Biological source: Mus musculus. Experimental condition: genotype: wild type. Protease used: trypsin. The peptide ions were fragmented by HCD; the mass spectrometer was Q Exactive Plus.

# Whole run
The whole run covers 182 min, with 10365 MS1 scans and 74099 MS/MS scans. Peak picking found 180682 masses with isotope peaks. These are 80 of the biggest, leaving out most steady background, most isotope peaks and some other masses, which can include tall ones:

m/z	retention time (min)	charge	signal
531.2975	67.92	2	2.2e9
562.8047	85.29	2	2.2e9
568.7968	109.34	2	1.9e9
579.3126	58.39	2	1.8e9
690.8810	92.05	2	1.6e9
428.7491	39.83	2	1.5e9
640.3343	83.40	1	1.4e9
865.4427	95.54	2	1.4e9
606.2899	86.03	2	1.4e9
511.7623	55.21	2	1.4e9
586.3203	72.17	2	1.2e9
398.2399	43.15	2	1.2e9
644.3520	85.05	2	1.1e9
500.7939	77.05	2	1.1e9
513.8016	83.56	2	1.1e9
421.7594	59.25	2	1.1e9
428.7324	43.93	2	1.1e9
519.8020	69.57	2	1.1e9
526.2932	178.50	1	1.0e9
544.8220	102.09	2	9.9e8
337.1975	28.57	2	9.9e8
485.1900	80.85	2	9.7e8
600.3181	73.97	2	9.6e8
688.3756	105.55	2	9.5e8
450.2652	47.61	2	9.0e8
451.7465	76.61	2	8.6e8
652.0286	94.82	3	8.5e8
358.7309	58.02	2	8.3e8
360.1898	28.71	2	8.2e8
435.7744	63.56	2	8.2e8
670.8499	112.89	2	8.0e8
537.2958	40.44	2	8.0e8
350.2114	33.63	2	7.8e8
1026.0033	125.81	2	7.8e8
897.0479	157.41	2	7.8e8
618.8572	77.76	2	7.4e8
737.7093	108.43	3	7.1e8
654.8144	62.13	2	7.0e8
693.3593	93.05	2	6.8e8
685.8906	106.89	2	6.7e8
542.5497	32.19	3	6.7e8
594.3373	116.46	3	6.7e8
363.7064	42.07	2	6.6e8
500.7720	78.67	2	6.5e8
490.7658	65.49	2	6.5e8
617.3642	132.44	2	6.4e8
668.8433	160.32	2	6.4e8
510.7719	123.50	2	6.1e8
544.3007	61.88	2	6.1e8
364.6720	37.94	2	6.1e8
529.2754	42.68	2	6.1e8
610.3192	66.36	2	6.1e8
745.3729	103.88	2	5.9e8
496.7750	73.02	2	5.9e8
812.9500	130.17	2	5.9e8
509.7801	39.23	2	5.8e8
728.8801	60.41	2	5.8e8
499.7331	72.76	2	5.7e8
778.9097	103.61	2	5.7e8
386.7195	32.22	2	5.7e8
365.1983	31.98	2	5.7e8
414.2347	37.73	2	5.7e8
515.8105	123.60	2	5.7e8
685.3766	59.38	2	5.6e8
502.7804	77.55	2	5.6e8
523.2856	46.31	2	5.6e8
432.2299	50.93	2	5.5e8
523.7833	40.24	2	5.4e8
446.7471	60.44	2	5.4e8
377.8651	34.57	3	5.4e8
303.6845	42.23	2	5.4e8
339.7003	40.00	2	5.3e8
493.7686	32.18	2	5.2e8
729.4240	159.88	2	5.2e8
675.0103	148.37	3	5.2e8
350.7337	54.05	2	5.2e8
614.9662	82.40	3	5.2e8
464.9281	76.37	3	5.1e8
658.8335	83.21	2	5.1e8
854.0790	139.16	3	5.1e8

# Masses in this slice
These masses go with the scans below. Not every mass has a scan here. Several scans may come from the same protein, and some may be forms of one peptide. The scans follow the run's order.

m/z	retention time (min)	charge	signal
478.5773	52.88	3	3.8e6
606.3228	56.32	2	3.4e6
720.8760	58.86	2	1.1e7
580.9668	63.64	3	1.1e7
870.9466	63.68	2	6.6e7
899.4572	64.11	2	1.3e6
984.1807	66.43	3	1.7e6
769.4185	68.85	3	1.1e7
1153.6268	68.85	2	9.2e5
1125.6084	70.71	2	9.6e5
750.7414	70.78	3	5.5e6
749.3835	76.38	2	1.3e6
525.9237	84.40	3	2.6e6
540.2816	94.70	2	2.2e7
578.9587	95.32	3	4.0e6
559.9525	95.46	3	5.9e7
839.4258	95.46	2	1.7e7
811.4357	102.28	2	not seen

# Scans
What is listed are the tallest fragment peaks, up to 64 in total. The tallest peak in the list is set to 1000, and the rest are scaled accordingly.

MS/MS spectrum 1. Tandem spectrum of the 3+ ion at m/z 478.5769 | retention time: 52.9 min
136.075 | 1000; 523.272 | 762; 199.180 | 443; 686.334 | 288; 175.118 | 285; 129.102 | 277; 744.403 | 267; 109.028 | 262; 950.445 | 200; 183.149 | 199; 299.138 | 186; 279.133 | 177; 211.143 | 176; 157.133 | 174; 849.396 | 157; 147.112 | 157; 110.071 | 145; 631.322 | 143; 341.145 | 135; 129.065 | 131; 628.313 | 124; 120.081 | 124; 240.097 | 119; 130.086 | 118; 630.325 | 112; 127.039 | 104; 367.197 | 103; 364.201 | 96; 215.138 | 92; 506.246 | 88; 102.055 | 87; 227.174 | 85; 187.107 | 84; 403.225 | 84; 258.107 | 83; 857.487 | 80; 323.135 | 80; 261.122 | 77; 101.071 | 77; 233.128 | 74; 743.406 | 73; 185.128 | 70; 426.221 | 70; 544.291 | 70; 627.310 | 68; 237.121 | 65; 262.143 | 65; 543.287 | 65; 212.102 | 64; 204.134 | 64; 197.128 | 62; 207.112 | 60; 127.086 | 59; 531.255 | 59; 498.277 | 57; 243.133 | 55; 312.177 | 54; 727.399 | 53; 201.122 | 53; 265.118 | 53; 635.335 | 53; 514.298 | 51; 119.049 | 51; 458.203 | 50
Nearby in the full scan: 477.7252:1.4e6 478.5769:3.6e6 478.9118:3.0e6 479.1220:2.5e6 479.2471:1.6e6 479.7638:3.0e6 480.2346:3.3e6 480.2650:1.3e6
Assignments:
* 101.07 = imm Q
* 102.06 = imm E
* 110.07 = imm H
* 136.08 = imm Y
* 175.12 = y1
* 199.18 = a2
* 212.10 = int. PN
* 215.14 = int. IE-CO
* 227.17 = b2
* 233.13 = int. YP-CO
* 237.12 = int. TY-CO
* 240.10 = int. EQ-H2O
* 243.13 = int. IE
* 258.11 = int. EQ
* 261.12 = int. YP
* 262.14 = y4++
* 265.12 = int. TY
* 312.18 = y2
* 426.22 = y3
* 506.25 = y4-NH3
* 523.27 = y4
* 686.33 = y5
* 849.40 = y6
* 950.45 = y7
Best candidate: LIEQTYYPNHR
Est. probability: 99%
Protein: Synapsin-2 (Syn2, Q64332)

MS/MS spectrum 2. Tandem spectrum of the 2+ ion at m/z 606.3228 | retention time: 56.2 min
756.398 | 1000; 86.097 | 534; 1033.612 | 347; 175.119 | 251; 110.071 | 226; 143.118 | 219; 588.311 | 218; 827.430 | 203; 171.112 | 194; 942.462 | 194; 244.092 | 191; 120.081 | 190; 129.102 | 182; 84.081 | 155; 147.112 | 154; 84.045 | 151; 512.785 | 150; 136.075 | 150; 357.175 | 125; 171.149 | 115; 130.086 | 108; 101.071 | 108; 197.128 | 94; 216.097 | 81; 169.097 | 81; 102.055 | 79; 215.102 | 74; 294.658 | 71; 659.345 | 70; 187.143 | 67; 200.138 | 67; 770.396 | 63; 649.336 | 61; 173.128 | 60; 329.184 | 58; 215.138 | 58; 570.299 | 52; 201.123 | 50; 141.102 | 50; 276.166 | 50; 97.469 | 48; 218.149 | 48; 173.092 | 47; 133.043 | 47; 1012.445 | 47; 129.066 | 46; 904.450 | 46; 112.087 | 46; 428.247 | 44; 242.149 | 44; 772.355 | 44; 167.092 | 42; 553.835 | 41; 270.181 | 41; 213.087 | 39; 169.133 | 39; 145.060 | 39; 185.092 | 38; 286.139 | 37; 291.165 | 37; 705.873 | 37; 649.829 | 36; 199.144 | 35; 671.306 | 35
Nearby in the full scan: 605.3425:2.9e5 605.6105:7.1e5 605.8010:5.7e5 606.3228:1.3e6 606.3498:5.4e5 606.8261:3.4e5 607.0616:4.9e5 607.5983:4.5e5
Assignments:
* 86.10 = imm L/I
* 112.09 = imm R-NH3
* 141.10 = int. AP-CO
* 143.12 = a2
* 169.10 = int. AP
* 171.11 = b2
* 175.12 = y1
* 185.09 = int. PS
* 215.10 = int. VD
* 270.18 = b3
* 286.14 = int. VDA
* 294.66 = y6++
* 570.30 = y6-H2O
* 588.31 = y6
* 659.35 = y7
* 756.40 = y8
* 827.43 = y9
* 942.46 = y10
Best candidate: GLVDAPAPSAASR
Est. probability: 99%
Protein: Synapsin-2 (Syn2, Q64332)

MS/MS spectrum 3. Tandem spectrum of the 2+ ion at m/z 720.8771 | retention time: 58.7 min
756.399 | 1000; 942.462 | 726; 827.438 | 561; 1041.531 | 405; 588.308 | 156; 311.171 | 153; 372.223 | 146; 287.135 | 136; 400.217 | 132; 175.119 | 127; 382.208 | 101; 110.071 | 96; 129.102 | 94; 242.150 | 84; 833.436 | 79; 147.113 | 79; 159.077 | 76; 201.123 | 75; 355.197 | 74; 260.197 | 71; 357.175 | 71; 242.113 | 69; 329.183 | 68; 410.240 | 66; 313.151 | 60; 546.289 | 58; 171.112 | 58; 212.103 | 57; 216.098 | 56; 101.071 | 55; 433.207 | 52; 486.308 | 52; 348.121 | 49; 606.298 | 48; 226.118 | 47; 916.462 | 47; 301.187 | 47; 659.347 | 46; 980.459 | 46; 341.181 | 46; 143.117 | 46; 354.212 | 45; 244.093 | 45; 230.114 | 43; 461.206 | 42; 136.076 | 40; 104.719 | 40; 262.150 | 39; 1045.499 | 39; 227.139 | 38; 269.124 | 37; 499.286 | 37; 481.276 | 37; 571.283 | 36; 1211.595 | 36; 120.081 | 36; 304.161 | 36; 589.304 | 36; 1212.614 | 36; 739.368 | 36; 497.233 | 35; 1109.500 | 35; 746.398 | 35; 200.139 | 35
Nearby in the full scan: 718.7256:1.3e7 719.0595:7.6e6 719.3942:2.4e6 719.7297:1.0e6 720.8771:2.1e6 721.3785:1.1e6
Relative to scan 2, the neutral mass is about 229.11 Da heavier. The peaks in common include that scan's y1, y6, y7, y8, y9 and y10. Shifted by that mass: scan 2's b2 to 400.22 (b5 here), b3 to 499.29 (b6 here).
Assignments:
* 143.12 = int. GL-CO
* 159.08 = b2
* 171.11 = int. GL
* 175.12 = y1
* 212.10 = b3-H2O
* 216.10 = int. SAG
* 230.11 = b3
* 242.15 = int. AGL
* 262.15 = y2
* 269.12 = b4-H2O
* 287.14 = b4
* 329.18 = int. SAGL
* 372.22 = a5
* 382.21 = b5-H2O
* 400.22 = b5
* 481.28 = b6-H2O
* 499.29 = b6
* 571.28 = y6-NH3
* 588.31 = y6
* 659.35 = y7
* 739.37 = y8-NH3
* 756.40 = y8
* 827.44 = y9
* 942.46 = y10
* 1041.53 = y11
Best candidate: ASAGLVDAPAPSAASR
Est. probability: 99%
Protein: Synapsin-2 (Syn2, Q64332)

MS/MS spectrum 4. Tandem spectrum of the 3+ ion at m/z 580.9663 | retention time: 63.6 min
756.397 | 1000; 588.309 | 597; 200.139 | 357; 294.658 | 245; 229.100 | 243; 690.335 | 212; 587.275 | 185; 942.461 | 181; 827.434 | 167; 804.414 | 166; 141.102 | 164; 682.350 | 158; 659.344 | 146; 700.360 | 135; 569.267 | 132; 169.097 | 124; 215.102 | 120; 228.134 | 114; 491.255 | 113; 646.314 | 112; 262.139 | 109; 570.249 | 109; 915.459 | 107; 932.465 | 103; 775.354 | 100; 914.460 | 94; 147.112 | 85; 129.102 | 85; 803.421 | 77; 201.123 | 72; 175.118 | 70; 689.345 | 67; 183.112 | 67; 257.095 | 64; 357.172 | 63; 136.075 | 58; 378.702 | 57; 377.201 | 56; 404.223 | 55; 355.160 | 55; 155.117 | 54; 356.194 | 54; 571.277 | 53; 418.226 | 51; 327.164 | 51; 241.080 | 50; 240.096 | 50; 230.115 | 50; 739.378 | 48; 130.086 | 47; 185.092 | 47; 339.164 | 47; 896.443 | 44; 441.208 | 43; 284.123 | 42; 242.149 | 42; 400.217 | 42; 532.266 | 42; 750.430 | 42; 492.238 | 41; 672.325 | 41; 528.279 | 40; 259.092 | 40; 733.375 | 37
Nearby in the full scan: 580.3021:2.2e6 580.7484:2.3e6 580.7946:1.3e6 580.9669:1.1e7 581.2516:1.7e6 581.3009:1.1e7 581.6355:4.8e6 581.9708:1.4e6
Relative to scan 3, the neutral mass is about 300.14 Da heavier. Shared peaks include that scan's y1, y6, y7, y8, y9 and y10. Shifted by that mass: scan 3's b4 to 587.28 (b7 here), b5 to 700.36 (b8 here).
Assignments:
* 141.10 = int. AP-CO
* 169.10 = int. AP
* 175.12 = y1
* 185.09 = int. PS
* 215.10 = int. VD
* 230.12 = b2
* 242.15 = int. AGL
* 284.12 = b3-NH3
* 294.66 = y6++
* 327.16 = int. APSA
* 355.16 = b4-NH3
* 378.70 = y8++
* 404.22 = y4
* 441.21 = b5-H2O
* 491.26 = y5
* 569.27 = b7-H2O
* 570.25 = b7-NH3
* 571.28 = y6-NH3
* 587.28 = b7
* 588.31 = y6
* 659.34 = y7
* 682.35 = b8-H2O
* 700.36 = b8
* 739.38 = y8-NH3
* 756.40 = y8
* 827.43 = y9
* 896.44 = b10-H2O
* 914.46 = b10
* 915.46 = b10 M+1
* 942.46 = y10
Best candidate: QTAASAGLVDAPAPSAASR
Est. probability: 99%
Protein: Synapsin-2 (Syn2, Q64332)

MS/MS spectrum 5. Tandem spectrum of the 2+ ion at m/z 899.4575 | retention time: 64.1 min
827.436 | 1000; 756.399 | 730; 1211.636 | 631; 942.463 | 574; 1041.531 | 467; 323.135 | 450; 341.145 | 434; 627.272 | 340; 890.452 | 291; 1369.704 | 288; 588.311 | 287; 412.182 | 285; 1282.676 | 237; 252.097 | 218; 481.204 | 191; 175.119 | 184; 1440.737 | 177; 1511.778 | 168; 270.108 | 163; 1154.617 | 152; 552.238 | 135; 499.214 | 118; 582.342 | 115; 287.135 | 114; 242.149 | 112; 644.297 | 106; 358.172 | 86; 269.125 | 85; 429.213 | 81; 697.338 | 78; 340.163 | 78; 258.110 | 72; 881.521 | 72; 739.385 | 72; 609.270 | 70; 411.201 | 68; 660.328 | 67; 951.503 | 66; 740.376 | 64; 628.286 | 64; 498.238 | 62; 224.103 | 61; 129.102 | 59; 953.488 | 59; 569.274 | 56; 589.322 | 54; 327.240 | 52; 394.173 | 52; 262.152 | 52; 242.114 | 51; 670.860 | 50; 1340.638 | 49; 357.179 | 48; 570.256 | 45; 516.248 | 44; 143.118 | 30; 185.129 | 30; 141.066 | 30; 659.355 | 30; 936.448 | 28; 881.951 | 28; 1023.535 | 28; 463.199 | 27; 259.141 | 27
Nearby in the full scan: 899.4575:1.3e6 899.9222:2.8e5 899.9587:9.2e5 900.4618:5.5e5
Assignments: none made
Best candidate: no peptide assigned

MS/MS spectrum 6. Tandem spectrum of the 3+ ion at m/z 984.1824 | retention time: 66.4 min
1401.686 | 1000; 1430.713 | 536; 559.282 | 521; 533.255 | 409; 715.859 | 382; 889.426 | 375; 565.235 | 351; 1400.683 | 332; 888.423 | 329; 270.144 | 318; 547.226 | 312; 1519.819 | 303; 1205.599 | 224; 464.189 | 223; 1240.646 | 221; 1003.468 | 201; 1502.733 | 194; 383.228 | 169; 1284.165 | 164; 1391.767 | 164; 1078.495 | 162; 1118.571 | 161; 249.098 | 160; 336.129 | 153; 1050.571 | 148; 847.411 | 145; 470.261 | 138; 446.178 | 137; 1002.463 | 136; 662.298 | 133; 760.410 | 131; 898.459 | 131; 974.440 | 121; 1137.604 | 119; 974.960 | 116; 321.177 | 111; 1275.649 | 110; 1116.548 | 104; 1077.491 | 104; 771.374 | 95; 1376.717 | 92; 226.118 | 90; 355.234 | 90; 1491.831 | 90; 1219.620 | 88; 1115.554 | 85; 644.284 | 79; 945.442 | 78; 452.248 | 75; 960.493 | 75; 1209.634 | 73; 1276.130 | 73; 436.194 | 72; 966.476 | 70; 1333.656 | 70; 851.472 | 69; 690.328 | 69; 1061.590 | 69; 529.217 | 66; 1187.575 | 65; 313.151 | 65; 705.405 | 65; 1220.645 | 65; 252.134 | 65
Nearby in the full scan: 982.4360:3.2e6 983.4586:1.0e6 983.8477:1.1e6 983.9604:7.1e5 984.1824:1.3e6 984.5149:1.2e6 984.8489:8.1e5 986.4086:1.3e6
Assignments:
* 252.13 = b3-H2O
* 270.14 = b3
* 313.15 = int. SPQ
* 321.18 = y3
* 355.23 = a4
* 383.23 = b4
* 452.25 = b5-H2O
* 470.26 = b5
* 533.26 = y5
* 644.28 = y6-H2O
* 662.30 = y6
* 760.41 = b14++
* 771.37 = y14-H2O++
* 851.47 = b8
* 1209.63 = b22++
* 1275.65 = y23-H2O++
* 1276.13 = y23-NH3++
* 1376.72 = y25++
* 1391.77 = b13
* 1491.83 = a14
* 1519.82 = b14
Best candidate: TPALSPQRPLTTQQPQSGTLK(cm)EPDSSK
Est. probability: 40%
Protein: Synapsin-2 (Syn2, Q64332), if the peptide is right

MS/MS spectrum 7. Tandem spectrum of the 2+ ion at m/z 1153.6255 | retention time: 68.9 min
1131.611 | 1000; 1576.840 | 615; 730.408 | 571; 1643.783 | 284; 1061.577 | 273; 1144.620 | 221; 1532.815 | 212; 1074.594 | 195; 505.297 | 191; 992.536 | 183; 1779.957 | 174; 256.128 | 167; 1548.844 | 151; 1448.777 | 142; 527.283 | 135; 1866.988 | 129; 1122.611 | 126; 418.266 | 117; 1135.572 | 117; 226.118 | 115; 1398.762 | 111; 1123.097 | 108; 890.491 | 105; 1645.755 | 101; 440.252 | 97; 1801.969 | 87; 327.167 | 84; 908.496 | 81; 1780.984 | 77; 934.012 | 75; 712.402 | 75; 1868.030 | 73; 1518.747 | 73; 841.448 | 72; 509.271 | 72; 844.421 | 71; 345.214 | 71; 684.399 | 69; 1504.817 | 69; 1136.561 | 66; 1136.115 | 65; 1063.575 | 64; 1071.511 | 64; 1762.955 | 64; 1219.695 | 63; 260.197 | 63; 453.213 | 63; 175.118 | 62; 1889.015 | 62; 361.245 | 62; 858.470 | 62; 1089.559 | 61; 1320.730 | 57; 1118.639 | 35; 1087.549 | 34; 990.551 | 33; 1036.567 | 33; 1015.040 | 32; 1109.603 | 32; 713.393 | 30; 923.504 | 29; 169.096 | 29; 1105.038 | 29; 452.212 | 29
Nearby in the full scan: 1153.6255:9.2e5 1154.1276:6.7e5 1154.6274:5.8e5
Assignments:
* 169.10 = int. PA
* 226.12 = int. PQ
* 256.13 = b2
* 260.20 = y2
* 327.17 = b3
* 361.25 = y3
* 418.27 = y4
* 440.25 = b4
* 505.30 = y5
* 509.27 = b5-H2O
* 527.28 = b5
* 712.40 = y7-H2O
* 713.39 = y7-NH3
* 730.41 = y7
* 841.45 = y8-NH3
* 858.47 = y8
* 890.49 = y16++
* 908.50 = b8
* 934.01 = y17++
* 990.55 = y18++
* 1015.04 = b19-H2O++
* 1074.59 = y20++
* 1118.64 = b10
* 1144.62 = precursor-H2O++
* 1219.70 = b11
* 1320.73 = b12
* 1398.76 = y13
* 1448.78 = b13
* 1548.84 = a14
* 1576.84 = b14
* 1762.96 = y16-NH3
* 1779.96 = y16
* 1801.97 = b16
* 1866.99 = y17
* 1889.02 = b17
Best candidate: (cam)-TPALSPQRPLTTQQPQSGTLK
Est. probability: 85%
Protein: Synapsin-2 (Syn2, Q64332)

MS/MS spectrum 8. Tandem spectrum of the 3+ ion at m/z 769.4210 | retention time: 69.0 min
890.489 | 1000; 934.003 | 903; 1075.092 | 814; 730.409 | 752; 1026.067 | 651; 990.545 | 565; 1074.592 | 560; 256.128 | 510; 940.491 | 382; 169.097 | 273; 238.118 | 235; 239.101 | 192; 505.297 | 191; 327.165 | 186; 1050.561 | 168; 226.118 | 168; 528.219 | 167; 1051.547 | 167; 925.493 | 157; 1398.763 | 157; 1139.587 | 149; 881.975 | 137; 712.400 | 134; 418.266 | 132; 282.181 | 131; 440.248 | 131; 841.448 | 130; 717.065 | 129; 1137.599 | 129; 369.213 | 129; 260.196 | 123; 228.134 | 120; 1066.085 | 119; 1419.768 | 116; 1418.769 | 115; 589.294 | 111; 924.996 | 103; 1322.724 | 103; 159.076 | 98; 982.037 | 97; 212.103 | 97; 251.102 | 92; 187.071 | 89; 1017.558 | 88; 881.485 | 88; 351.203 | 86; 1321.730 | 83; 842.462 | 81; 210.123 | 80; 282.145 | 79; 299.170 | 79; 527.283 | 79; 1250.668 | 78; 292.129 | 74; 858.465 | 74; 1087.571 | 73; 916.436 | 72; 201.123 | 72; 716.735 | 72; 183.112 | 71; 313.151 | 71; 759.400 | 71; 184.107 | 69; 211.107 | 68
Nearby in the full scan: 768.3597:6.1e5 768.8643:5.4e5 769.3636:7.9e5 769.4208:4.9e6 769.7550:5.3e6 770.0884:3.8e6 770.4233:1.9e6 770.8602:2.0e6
The same neutral mass as scan 7, at another charge and at about the same time. Shared peaks include scan 7's y5, y7, y8, y13, y16++, y17++, y18++ and y20++.
Assignments:
* 159.08 = b1
* 169.10 = int. PA
* 201.12 = y4-NH3++
* 226.12 = int. PQ
* 228.13 = a2
* 238.12 = b2-H2O
* 256.13 = b2
* 260.20 = y2
* 282.18 = int. PAL
* 299.17 = a3
* 313.15 = int. SPQ
* 327.17 = b3
* 369.21 = int. PALS
* 418.27 = y4
* 440.25 = b4
* 505.30 = y5
* 527.28 = b5
* 712.40 = y7-H2O
* 730.41 = y7
* 841.45 = y8-NH3
* 858.47 = y8
* 881.49 = y16-H2O++
* 881.98 = y16-NH3++
* 890.49 = y16++
* 925.00 = y17-H2O++
* 925.49 = y17-NH3++
* 934.00 = y17++
* 982.04 = y18-NH3++
* 990.55 = y18++
* 1017.56 = y19-NH3++
* 1026.07 = y19++
* 1066.09 = y20-NH3++
* 1074.59 = y20++
* 1075.09 = y20++ M+1
* 1087.57 = y10
* 1398.76 = y13
Best candidate: (cam)-TPALSPQRPLTTQQPQSGTLK
Est. probability: 90%
Protein: Synapsin-2 (Syn2, Q64332)

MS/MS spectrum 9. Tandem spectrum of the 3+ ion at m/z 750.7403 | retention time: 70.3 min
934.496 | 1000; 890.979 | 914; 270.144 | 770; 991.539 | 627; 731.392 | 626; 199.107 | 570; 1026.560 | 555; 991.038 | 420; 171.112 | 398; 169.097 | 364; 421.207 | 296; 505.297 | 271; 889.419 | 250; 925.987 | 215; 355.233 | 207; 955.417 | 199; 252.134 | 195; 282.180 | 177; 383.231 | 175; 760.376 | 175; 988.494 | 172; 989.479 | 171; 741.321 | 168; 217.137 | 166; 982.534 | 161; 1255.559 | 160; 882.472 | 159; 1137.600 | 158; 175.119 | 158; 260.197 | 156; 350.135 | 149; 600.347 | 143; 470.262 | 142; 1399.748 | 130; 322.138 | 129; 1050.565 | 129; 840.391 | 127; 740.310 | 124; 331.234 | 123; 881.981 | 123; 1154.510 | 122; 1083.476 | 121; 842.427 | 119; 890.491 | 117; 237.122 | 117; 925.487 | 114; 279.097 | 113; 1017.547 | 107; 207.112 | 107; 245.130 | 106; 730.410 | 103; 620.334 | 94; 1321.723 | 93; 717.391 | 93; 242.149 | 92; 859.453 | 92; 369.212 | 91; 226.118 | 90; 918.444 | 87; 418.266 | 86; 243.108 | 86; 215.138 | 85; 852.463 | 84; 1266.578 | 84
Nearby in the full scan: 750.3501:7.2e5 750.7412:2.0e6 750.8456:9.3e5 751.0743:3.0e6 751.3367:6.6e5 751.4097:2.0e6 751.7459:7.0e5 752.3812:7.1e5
Compared with scan 7, this peptide measures about 56.04 Da lighter. Recurring here: scan 7's y2, y4 and y5.
Assignments:
* 169.10 = int. PA
* 171.11 = a2
* 199.11 = b2
* 215.14 = int. LT
* 226.12 = int. PQ
* 242.15 = a3
* 252.13 = b3-H2O
* 260.20 = y2
* 270.14 = b3
* 282.18 = int. PAL
* 355.23 = a4
* 369.21 = int. PALS
* 383.23 = b4
* 418.27 = y4
* 470.26 = b5
* 505.30 = y5
* 731.39 = y7
* 842.43 = y8-NH3
* 859.45 = y8
* 881.98 = y16-H2O++
* 882.47 = y16-NH3++
* 890.98 = y16++
* 925.49 = y17-H2O++
* 925.99 = y17-NH3++
* 934.50 = y17++
* 982.53 = y18-NH3++
* 991.04 = y18++
* 991.54 = y18++ M+1
* 1017.55 = y19-H2O++
* 1026.56 = y19++
* 1399.75 = y13
Best candidate: TPALSPQRPLTTQQPQ(deam)SGTLK
Est. probability: 95%
Protein: Synapsin-2 (Syn2, Q64332)

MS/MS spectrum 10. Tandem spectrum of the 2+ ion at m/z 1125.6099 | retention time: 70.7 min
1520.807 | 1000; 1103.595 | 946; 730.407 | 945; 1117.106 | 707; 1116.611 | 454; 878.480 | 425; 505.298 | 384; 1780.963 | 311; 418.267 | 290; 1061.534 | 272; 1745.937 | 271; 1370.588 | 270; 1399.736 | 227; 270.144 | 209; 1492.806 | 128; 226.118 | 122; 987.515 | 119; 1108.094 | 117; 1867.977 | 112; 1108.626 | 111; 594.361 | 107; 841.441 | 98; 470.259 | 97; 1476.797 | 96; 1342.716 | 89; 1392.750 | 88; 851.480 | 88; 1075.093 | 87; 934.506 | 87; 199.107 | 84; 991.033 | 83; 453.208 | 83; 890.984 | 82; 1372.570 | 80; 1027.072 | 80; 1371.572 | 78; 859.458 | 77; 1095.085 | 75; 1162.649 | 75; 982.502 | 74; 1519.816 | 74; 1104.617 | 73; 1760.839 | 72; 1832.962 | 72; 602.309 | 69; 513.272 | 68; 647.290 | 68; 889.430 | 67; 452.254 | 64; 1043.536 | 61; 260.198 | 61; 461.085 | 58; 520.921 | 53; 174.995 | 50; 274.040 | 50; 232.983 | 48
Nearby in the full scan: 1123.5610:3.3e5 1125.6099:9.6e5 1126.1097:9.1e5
The same neutral mass as scan 9, in a different charge state and at about the same time. A modification may sit on another residue here, which would move the fragments between the two sites. Shared peaks include scan 9's b5, y2, y4, y5, y13, y16++, y17++ and y18++.
Assignments:
* 199.11 = b2
* 226.12 = int. PQ
* 260.20 = y2
* 270.14 = b3
* 418.27 = y4
* 452.25 = b5-H2O
* 470.26 = b5
* 505.30 = y5
* 730.41 = y7
* 841.44 = y8-NH3
* 851.48 = b8
* 890.98 = y16++
* 934.51 = y17++
* 987.52 = y9
* 991.03 = y18++
* 1043.54 = b20-H2O++
* 1075.09 = y20++
* 1116.61 = precursor-H2O++
* 1117.11 = precursor-NH3++
* 1162.65 = b11
* 1392.75 = b13
* 1399.74 = y13
* 1492.81 = a14
* 1520.81 = b14
* 1745.94 = b16
* 1780.96 = y16
* 1832.96 = b17
* 1867.98 = y17
Best candidate: TPALSPQRPLTTQ(deam)QPQSGTLK
Est. probability: 75%
Competing matches: TPALSPQRPLTTQQ(deam)PQSGTLK, probability 20%
Localization is not certain.
Protein: Synapsin-2 (Syn2, Q64332)

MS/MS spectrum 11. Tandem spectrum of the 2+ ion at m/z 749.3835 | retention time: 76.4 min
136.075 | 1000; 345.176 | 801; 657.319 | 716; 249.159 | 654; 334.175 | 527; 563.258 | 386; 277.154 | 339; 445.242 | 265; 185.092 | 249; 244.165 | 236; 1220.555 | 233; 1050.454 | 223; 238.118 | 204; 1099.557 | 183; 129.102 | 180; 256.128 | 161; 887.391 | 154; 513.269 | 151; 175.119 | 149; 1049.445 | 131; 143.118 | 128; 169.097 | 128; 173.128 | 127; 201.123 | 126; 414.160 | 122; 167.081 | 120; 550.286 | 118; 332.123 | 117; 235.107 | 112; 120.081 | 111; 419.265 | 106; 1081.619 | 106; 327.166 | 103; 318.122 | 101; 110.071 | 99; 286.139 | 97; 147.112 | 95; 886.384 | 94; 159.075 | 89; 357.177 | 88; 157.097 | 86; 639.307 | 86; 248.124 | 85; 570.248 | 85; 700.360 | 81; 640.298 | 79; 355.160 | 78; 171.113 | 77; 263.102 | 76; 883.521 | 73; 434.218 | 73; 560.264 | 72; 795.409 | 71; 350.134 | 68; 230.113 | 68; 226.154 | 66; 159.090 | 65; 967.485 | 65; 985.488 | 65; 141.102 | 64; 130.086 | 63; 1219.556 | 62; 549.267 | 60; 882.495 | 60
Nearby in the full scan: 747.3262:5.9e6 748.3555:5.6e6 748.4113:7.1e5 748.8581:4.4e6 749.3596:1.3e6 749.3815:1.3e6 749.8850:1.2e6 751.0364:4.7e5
Compared with scan 4, the neutral mass is about 243.12 Da lighter. Recurring here: that scan's b2 and b8. Shifted by that mass: scan 4's y5 to 248.12 (y3 here), y6 to 345.18 (y4 here), y8 to 513.27 (y6 here).
Assignments:
* 230.11 = b2
* 248.12 = y3
* 327.17 = y4-H2O
* 345.18 = y4
* 355.16 = b4-NH3
* 513.27 = y6
* 570.25 = b7-NH3
* 700.36 = b8
* 967.49 = b11-H2O
* 985.49 = b11
Best candidate: QTAASAGLVDAPAPSAA
Est. probability: 80%
Protein: Synapsin-2 (Syn2, Q64332), if the peptide is right

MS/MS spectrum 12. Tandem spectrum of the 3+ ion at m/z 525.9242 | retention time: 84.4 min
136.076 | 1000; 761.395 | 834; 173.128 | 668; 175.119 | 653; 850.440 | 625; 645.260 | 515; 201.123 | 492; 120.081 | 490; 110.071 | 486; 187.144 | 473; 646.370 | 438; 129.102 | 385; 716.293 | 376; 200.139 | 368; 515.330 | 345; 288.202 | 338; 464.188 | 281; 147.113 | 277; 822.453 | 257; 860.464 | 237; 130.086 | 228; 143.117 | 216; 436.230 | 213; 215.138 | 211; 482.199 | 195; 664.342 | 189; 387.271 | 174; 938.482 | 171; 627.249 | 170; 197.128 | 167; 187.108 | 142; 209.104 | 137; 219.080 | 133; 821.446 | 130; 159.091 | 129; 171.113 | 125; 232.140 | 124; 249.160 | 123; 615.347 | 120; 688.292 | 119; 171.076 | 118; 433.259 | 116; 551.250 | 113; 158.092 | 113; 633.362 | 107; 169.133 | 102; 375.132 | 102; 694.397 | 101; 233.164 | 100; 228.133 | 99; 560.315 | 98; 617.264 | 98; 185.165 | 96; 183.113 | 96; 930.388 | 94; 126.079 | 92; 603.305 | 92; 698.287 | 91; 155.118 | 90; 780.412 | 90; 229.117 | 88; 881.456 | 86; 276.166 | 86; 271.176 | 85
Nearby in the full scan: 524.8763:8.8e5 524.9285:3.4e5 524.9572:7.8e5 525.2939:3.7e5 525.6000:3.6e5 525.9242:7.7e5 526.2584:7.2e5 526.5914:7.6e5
Assignments:
* 110.07 = imm H
* 136.08 = imm Y
* 143.12 = int. AV-CO
* 158.09 = y1-NH3
* 171.11 = int. AV
* 175.12 = y1
* 200.14 = int. QV-CO
* 209.10 = b2
* 228.13 = int. QV
* 271.18 = y2-NH3
* 288.20 = y2
* 375.13 = int. DMQ
* 387.27 = y3
* 464.19 = b5-H2O
* 482.20 = b5
* 515.33 = y4
* 617.26 = a6
* 627.25 = b6-H2O
* 645.26 = b6
* 646.37 = y5
* 698.29 = b7-H2O
* 716.29 = b7
* 761.40 = y6
* 860.46 = y7
* 930.39 = b9
Best candidate: HADGTYAVDMQVLR
Est. probability: 99%
Protein: Synapsin-2 (Syn2, Q64332)

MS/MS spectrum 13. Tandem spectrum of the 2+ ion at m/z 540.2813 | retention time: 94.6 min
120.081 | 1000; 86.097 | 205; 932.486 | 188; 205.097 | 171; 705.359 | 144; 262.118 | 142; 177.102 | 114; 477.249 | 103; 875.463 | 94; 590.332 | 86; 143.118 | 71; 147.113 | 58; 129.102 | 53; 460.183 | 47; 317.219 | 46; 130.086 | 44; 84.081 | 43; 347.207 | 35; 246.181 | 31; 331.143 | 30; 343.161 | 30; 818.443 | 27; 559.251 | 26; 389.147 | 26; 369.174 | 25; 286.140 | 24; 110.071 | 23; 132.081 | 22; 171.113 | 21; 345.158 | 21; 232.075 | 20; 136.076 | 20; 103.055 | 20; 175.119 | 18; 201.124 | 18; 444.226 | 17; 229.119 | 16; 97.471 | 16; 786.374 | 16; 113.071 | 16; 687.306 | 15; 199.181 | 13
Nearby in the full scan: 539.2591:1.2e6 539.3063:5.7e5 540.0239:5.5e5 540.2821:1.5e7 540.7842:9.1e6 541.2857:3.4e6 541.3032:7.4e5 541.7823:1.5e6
Assignments:
* 84.08 = imm K-NH3
* 86.10 = imm L/I
* 120.08 = imm F
* 129.10 = y1-H2O
* 130.09 = y1-NH3
* 143.12 = int. GL-CO
* 147.11 = y1
* 171.11 = int. GL
* 177.10 = a2
* 201.12 = int. LD-CO
* 205.10 = b2
* 229.12 = int. LD
* 232.08 = int. C(cam)A
* 246.18 = y2
* 262.12 = b3
* 286.14 = int. GLD
* 317.22 = y3
* 331.14 = int. C(cam)AV
* 343.16 = int. GGLD
* 345.16 = int. IC(cam)A
* 389.15 = int. DIC(cam)
* 444.23 = int. IC(cam)AV
* 460.18 = int. DIC(cam)A
* 477.25 = y4
* 590.33 = y5
* 705.36 = y6
* 818.44 = y7
* 875.46 = y8
* 932.49 = y9
Best candidate: FGGLDIC(cam)AVK
Est. probability: 99%
Protein: Synapsin-2 (Syn2, Q64332) (or a close relative)

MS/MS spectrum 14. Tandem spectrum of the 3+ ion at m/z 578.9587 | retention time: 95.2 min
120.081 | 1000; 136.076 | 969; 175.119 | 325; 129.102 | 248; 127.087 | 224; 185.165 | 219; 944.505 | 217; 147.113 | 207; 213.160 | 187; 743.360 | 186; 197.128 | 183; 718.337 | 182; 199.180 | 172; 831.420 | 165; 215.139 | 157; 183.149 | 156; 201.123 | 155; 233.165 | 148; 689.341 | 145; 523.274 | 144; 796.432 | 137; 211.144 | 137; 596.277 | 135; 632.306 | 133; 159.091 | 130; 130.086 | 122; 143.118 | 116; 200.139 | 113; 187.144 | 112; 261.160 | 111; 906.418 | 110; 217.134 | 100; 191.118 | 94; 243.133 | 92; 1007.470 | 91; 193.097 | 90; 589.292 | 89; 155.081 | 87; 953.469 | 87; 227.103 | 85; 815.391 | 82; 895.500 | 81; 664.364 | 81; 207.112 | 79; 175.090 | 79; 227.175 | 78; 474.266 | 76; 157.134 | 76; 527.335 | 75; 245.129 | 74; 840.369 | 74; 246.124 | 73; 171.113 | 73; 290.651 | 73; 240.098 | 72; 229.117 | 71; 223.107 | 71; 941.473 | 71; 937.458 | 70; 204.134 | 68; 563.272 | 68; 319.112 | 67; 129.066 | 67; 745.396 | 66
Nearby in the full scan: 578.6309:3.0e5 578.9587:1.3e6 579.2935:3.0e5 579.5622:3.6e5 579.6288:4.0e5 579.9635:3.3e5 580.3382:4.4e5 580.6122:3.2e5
Assignments:
* 120.08 = imm F
* 136.08 = imm Y
* 175.12 = y1
* 217.13 = a2
* 245.13 = b2
* 290.65 = y4++
* 563.27 = y4-NH3
* 743.36 = y5
* 906.42 = y6
* 1007.47 = y7
Best candidate: FPLIEQTYYPNH(cam)R
Est. probability: 70%
Protein: Synapsin-2 (Syn2, Q64332), if the peptide is right

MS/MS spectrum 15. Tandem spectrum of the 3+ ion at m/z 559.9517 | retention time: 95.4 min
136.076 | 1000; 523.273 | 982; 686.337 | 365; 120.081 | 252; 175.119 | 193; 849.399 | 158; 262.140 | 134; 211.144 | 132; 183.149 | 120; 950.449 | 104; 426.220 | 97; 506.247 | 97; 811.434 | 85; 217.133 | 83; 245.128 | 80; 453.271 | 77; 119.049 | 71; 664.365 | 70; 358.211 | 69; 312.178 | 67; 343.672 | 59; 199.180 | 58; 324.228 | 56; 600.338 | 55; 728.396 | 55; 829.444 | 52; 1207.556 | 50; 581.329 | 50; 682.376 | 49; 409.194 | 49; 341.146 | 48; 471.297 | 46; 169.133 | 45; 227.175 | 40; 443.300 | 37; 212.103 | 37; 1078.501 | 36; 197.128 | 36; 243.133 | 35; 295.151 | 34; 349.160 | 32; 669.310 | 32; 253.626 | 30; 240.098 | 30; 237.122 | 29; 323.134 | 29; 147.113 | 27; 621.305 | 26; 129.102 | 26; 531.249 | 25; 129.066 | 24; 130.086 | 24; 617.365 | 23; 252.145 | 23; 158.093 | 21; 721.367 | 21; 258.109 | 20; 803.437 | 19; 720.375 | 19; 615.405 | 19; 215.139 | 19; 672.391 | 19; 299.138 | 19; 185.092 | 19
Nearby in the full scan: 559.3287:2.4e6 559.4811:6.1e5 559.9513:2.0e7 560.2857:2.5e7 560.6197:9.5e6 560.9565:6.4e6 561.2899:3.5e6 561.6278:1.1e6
Against scan 1, this peptide measures about 244.12 Da heavier. The peaks in common include that scan's y1, y2, y3, y4, y4++, y5, y6 and y7. Moved by the same mass: scan 1's b2 to 471.30 (b4 here).
Assignments:
* 120.08 = imm F
* 136.08 = imm Y
* 158.09 = y1-NH3
* 175.12 = y1
* 183.15 = int. PL-CO
* 199.18 = int. LI-CO
* 211.14 = int. PL
* 212.10 = int. PN
* 215.14 = int. IE-CO
* 217.13 = a2
* 227.18 = int. LI
* 240.10 = int. EQ-H2O
* 243.13 = int. IE
* 245.13 = b2
* 253.63 = y4-NH3++
* 258.11 = int. EQ
* 262.14 = y4++
* 295.15 = y2-NH3
* 312.18 = y2
* 324.23 = int. PLI
* 343.67 = y5++
* 349.16 = int. PNH
* 358.21 = b3
* 409.19 = y3-NH3
* 426.22 = y3
* 443.30 = a4
* 453.27 = int. PLIE
* 471.30 = b4
* 506.25 = y4-NH3
* 523.27 = y4
* 581.33 = int. PLIEQ
* 600.34 = b5
* 669.31 = y5-NH3
* 682.38 = int. PLIEQT
* 686.34 = y5
* 728.40 = b6
* 811.43 = b7-H2O
* 829.44 = b7
* 849.40 = y6
* 950.45 = y7
* 1078.50 = y8
* 1207.56 = y9
Best candidate: FPLIEQTYYPNHR
Est. probability: 99%
Protein: Synapsin-2 (Syn2, Q64332)

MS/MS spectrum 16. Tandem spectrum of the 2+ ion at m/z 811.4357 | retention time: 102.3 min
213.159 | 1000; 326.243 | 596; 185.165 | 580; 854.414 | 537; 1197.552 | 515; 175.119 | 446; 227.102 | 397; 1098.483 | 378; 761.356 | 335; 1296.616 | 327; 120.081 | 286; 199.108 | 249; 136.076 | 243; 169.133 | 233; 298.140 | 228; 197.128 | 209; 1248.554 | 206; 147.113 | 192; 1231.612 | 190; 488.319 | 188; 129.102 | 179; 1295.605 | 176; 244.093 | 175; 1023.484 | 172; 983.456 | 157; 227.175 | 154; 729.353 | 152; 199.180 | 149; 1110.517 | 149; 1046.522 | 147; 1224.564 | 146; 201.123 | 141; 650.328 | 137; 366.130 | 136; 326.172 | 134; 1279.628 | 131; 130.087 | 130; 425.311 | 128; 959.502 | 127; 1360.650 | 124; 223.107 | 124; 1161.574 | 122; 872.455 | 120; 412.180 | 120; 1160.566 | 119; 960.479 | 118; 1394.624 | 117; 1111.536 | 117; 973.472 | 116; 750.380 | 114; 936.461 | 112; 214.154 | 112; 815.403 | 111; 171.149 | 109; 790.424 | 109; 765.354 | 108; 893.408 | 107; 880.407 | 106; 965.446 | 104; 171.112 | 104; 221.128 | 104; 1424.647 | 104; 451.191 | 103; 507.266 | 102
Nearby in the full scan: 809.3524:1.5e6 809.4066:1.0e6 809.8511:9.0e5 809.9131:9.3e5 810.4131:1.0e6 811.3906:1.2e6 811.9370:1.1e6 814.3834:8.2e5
Assignments:
* 129.10 = y1-H2O
* 130.09 = y1-NH3
* 147.11 = y1
* 185.17 = a2
* 201.12 = y2-NH3
* 213.16 = b2
* 326.24 = b3
* 425.31 = b4
* 451.19 = int. PHTD
* 854.41 = y7
* 965.45 = y8-H2O
* 983.46 = y8
* 1098.48 = y9
* 1197.55 = y10
* 1296.62 = y11
Best candidate: VLLVVDEPHTDWAK
Est. probability: 99%
Protein: Synapsin-2 (Syn2, Q64332)

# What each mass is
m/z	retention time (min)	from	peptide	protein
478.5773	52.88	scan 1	LIEQTYYPNHR	Syn2
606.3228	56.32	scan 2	GLVDAPAPSAASR	Syn2
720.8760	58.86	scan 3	ASAGLVDAPAPSAASR	Syn2
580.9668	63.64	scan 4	QTAASAGLVDAPAPSAASR	Syn2
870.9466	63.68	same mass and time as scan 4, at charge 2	QTAASAGLVDAPAPSAASR	Syn2
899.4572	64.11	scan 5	not assigned	-
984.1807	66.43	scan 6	TPALSPQRPLTTQQPQSGTLK(cm)EPDSSK (only a guess)	Syn2, if the peptide is right
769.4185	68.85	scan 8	(cam)-TPALSPQRPLTTQQPQSGTLK	Syn2
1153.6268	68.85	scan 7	(cam)-TPALSPQRPLTTQQPQSGTLK	Syn2
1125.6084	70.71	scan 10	TPALSPQRPLTTQ(deam)QPQSGTLK (site uncertain)	Syn2
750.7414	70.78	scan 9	TPALSPQRPLTTQQPQ(deam)SGTLK	Syn2
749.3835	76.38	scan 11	QTAASAGLVDAPAPSAA (uncertain)	Syn2, if the peptide is right
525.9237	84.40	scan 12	HADGTYAVDMQVLR	Syn2
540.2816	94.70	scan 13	FGGLDIC(cam)AVK	Syn2 (or a close relative)
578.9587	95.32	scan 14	FPLIEQTYYPNH(cam)R (uncertain)	Syn2, if the peptide is right
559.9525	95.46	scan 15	FPLIEQTYYPNHR	Syn2
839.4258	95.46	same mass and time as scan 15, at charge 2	FPLIEQTYYPNHR	Syn2
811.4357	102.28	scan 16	VLLVVDEPHTDWAK	Syn2

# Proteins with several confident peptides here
- Scans 1, 2, 3, 4, 7, 8, 9, 10, 12, 13, 15 and 16: 9 peptides of Synapsin-2 (Syn2, Q64332). These scans cover residues 94-112, 116-129, 157-170, 245-257, 365-374 and 422-442 of its 586 residues. 1 of the peptides could also come from a close relative. Scans 6, 11 and 14 may belong here too.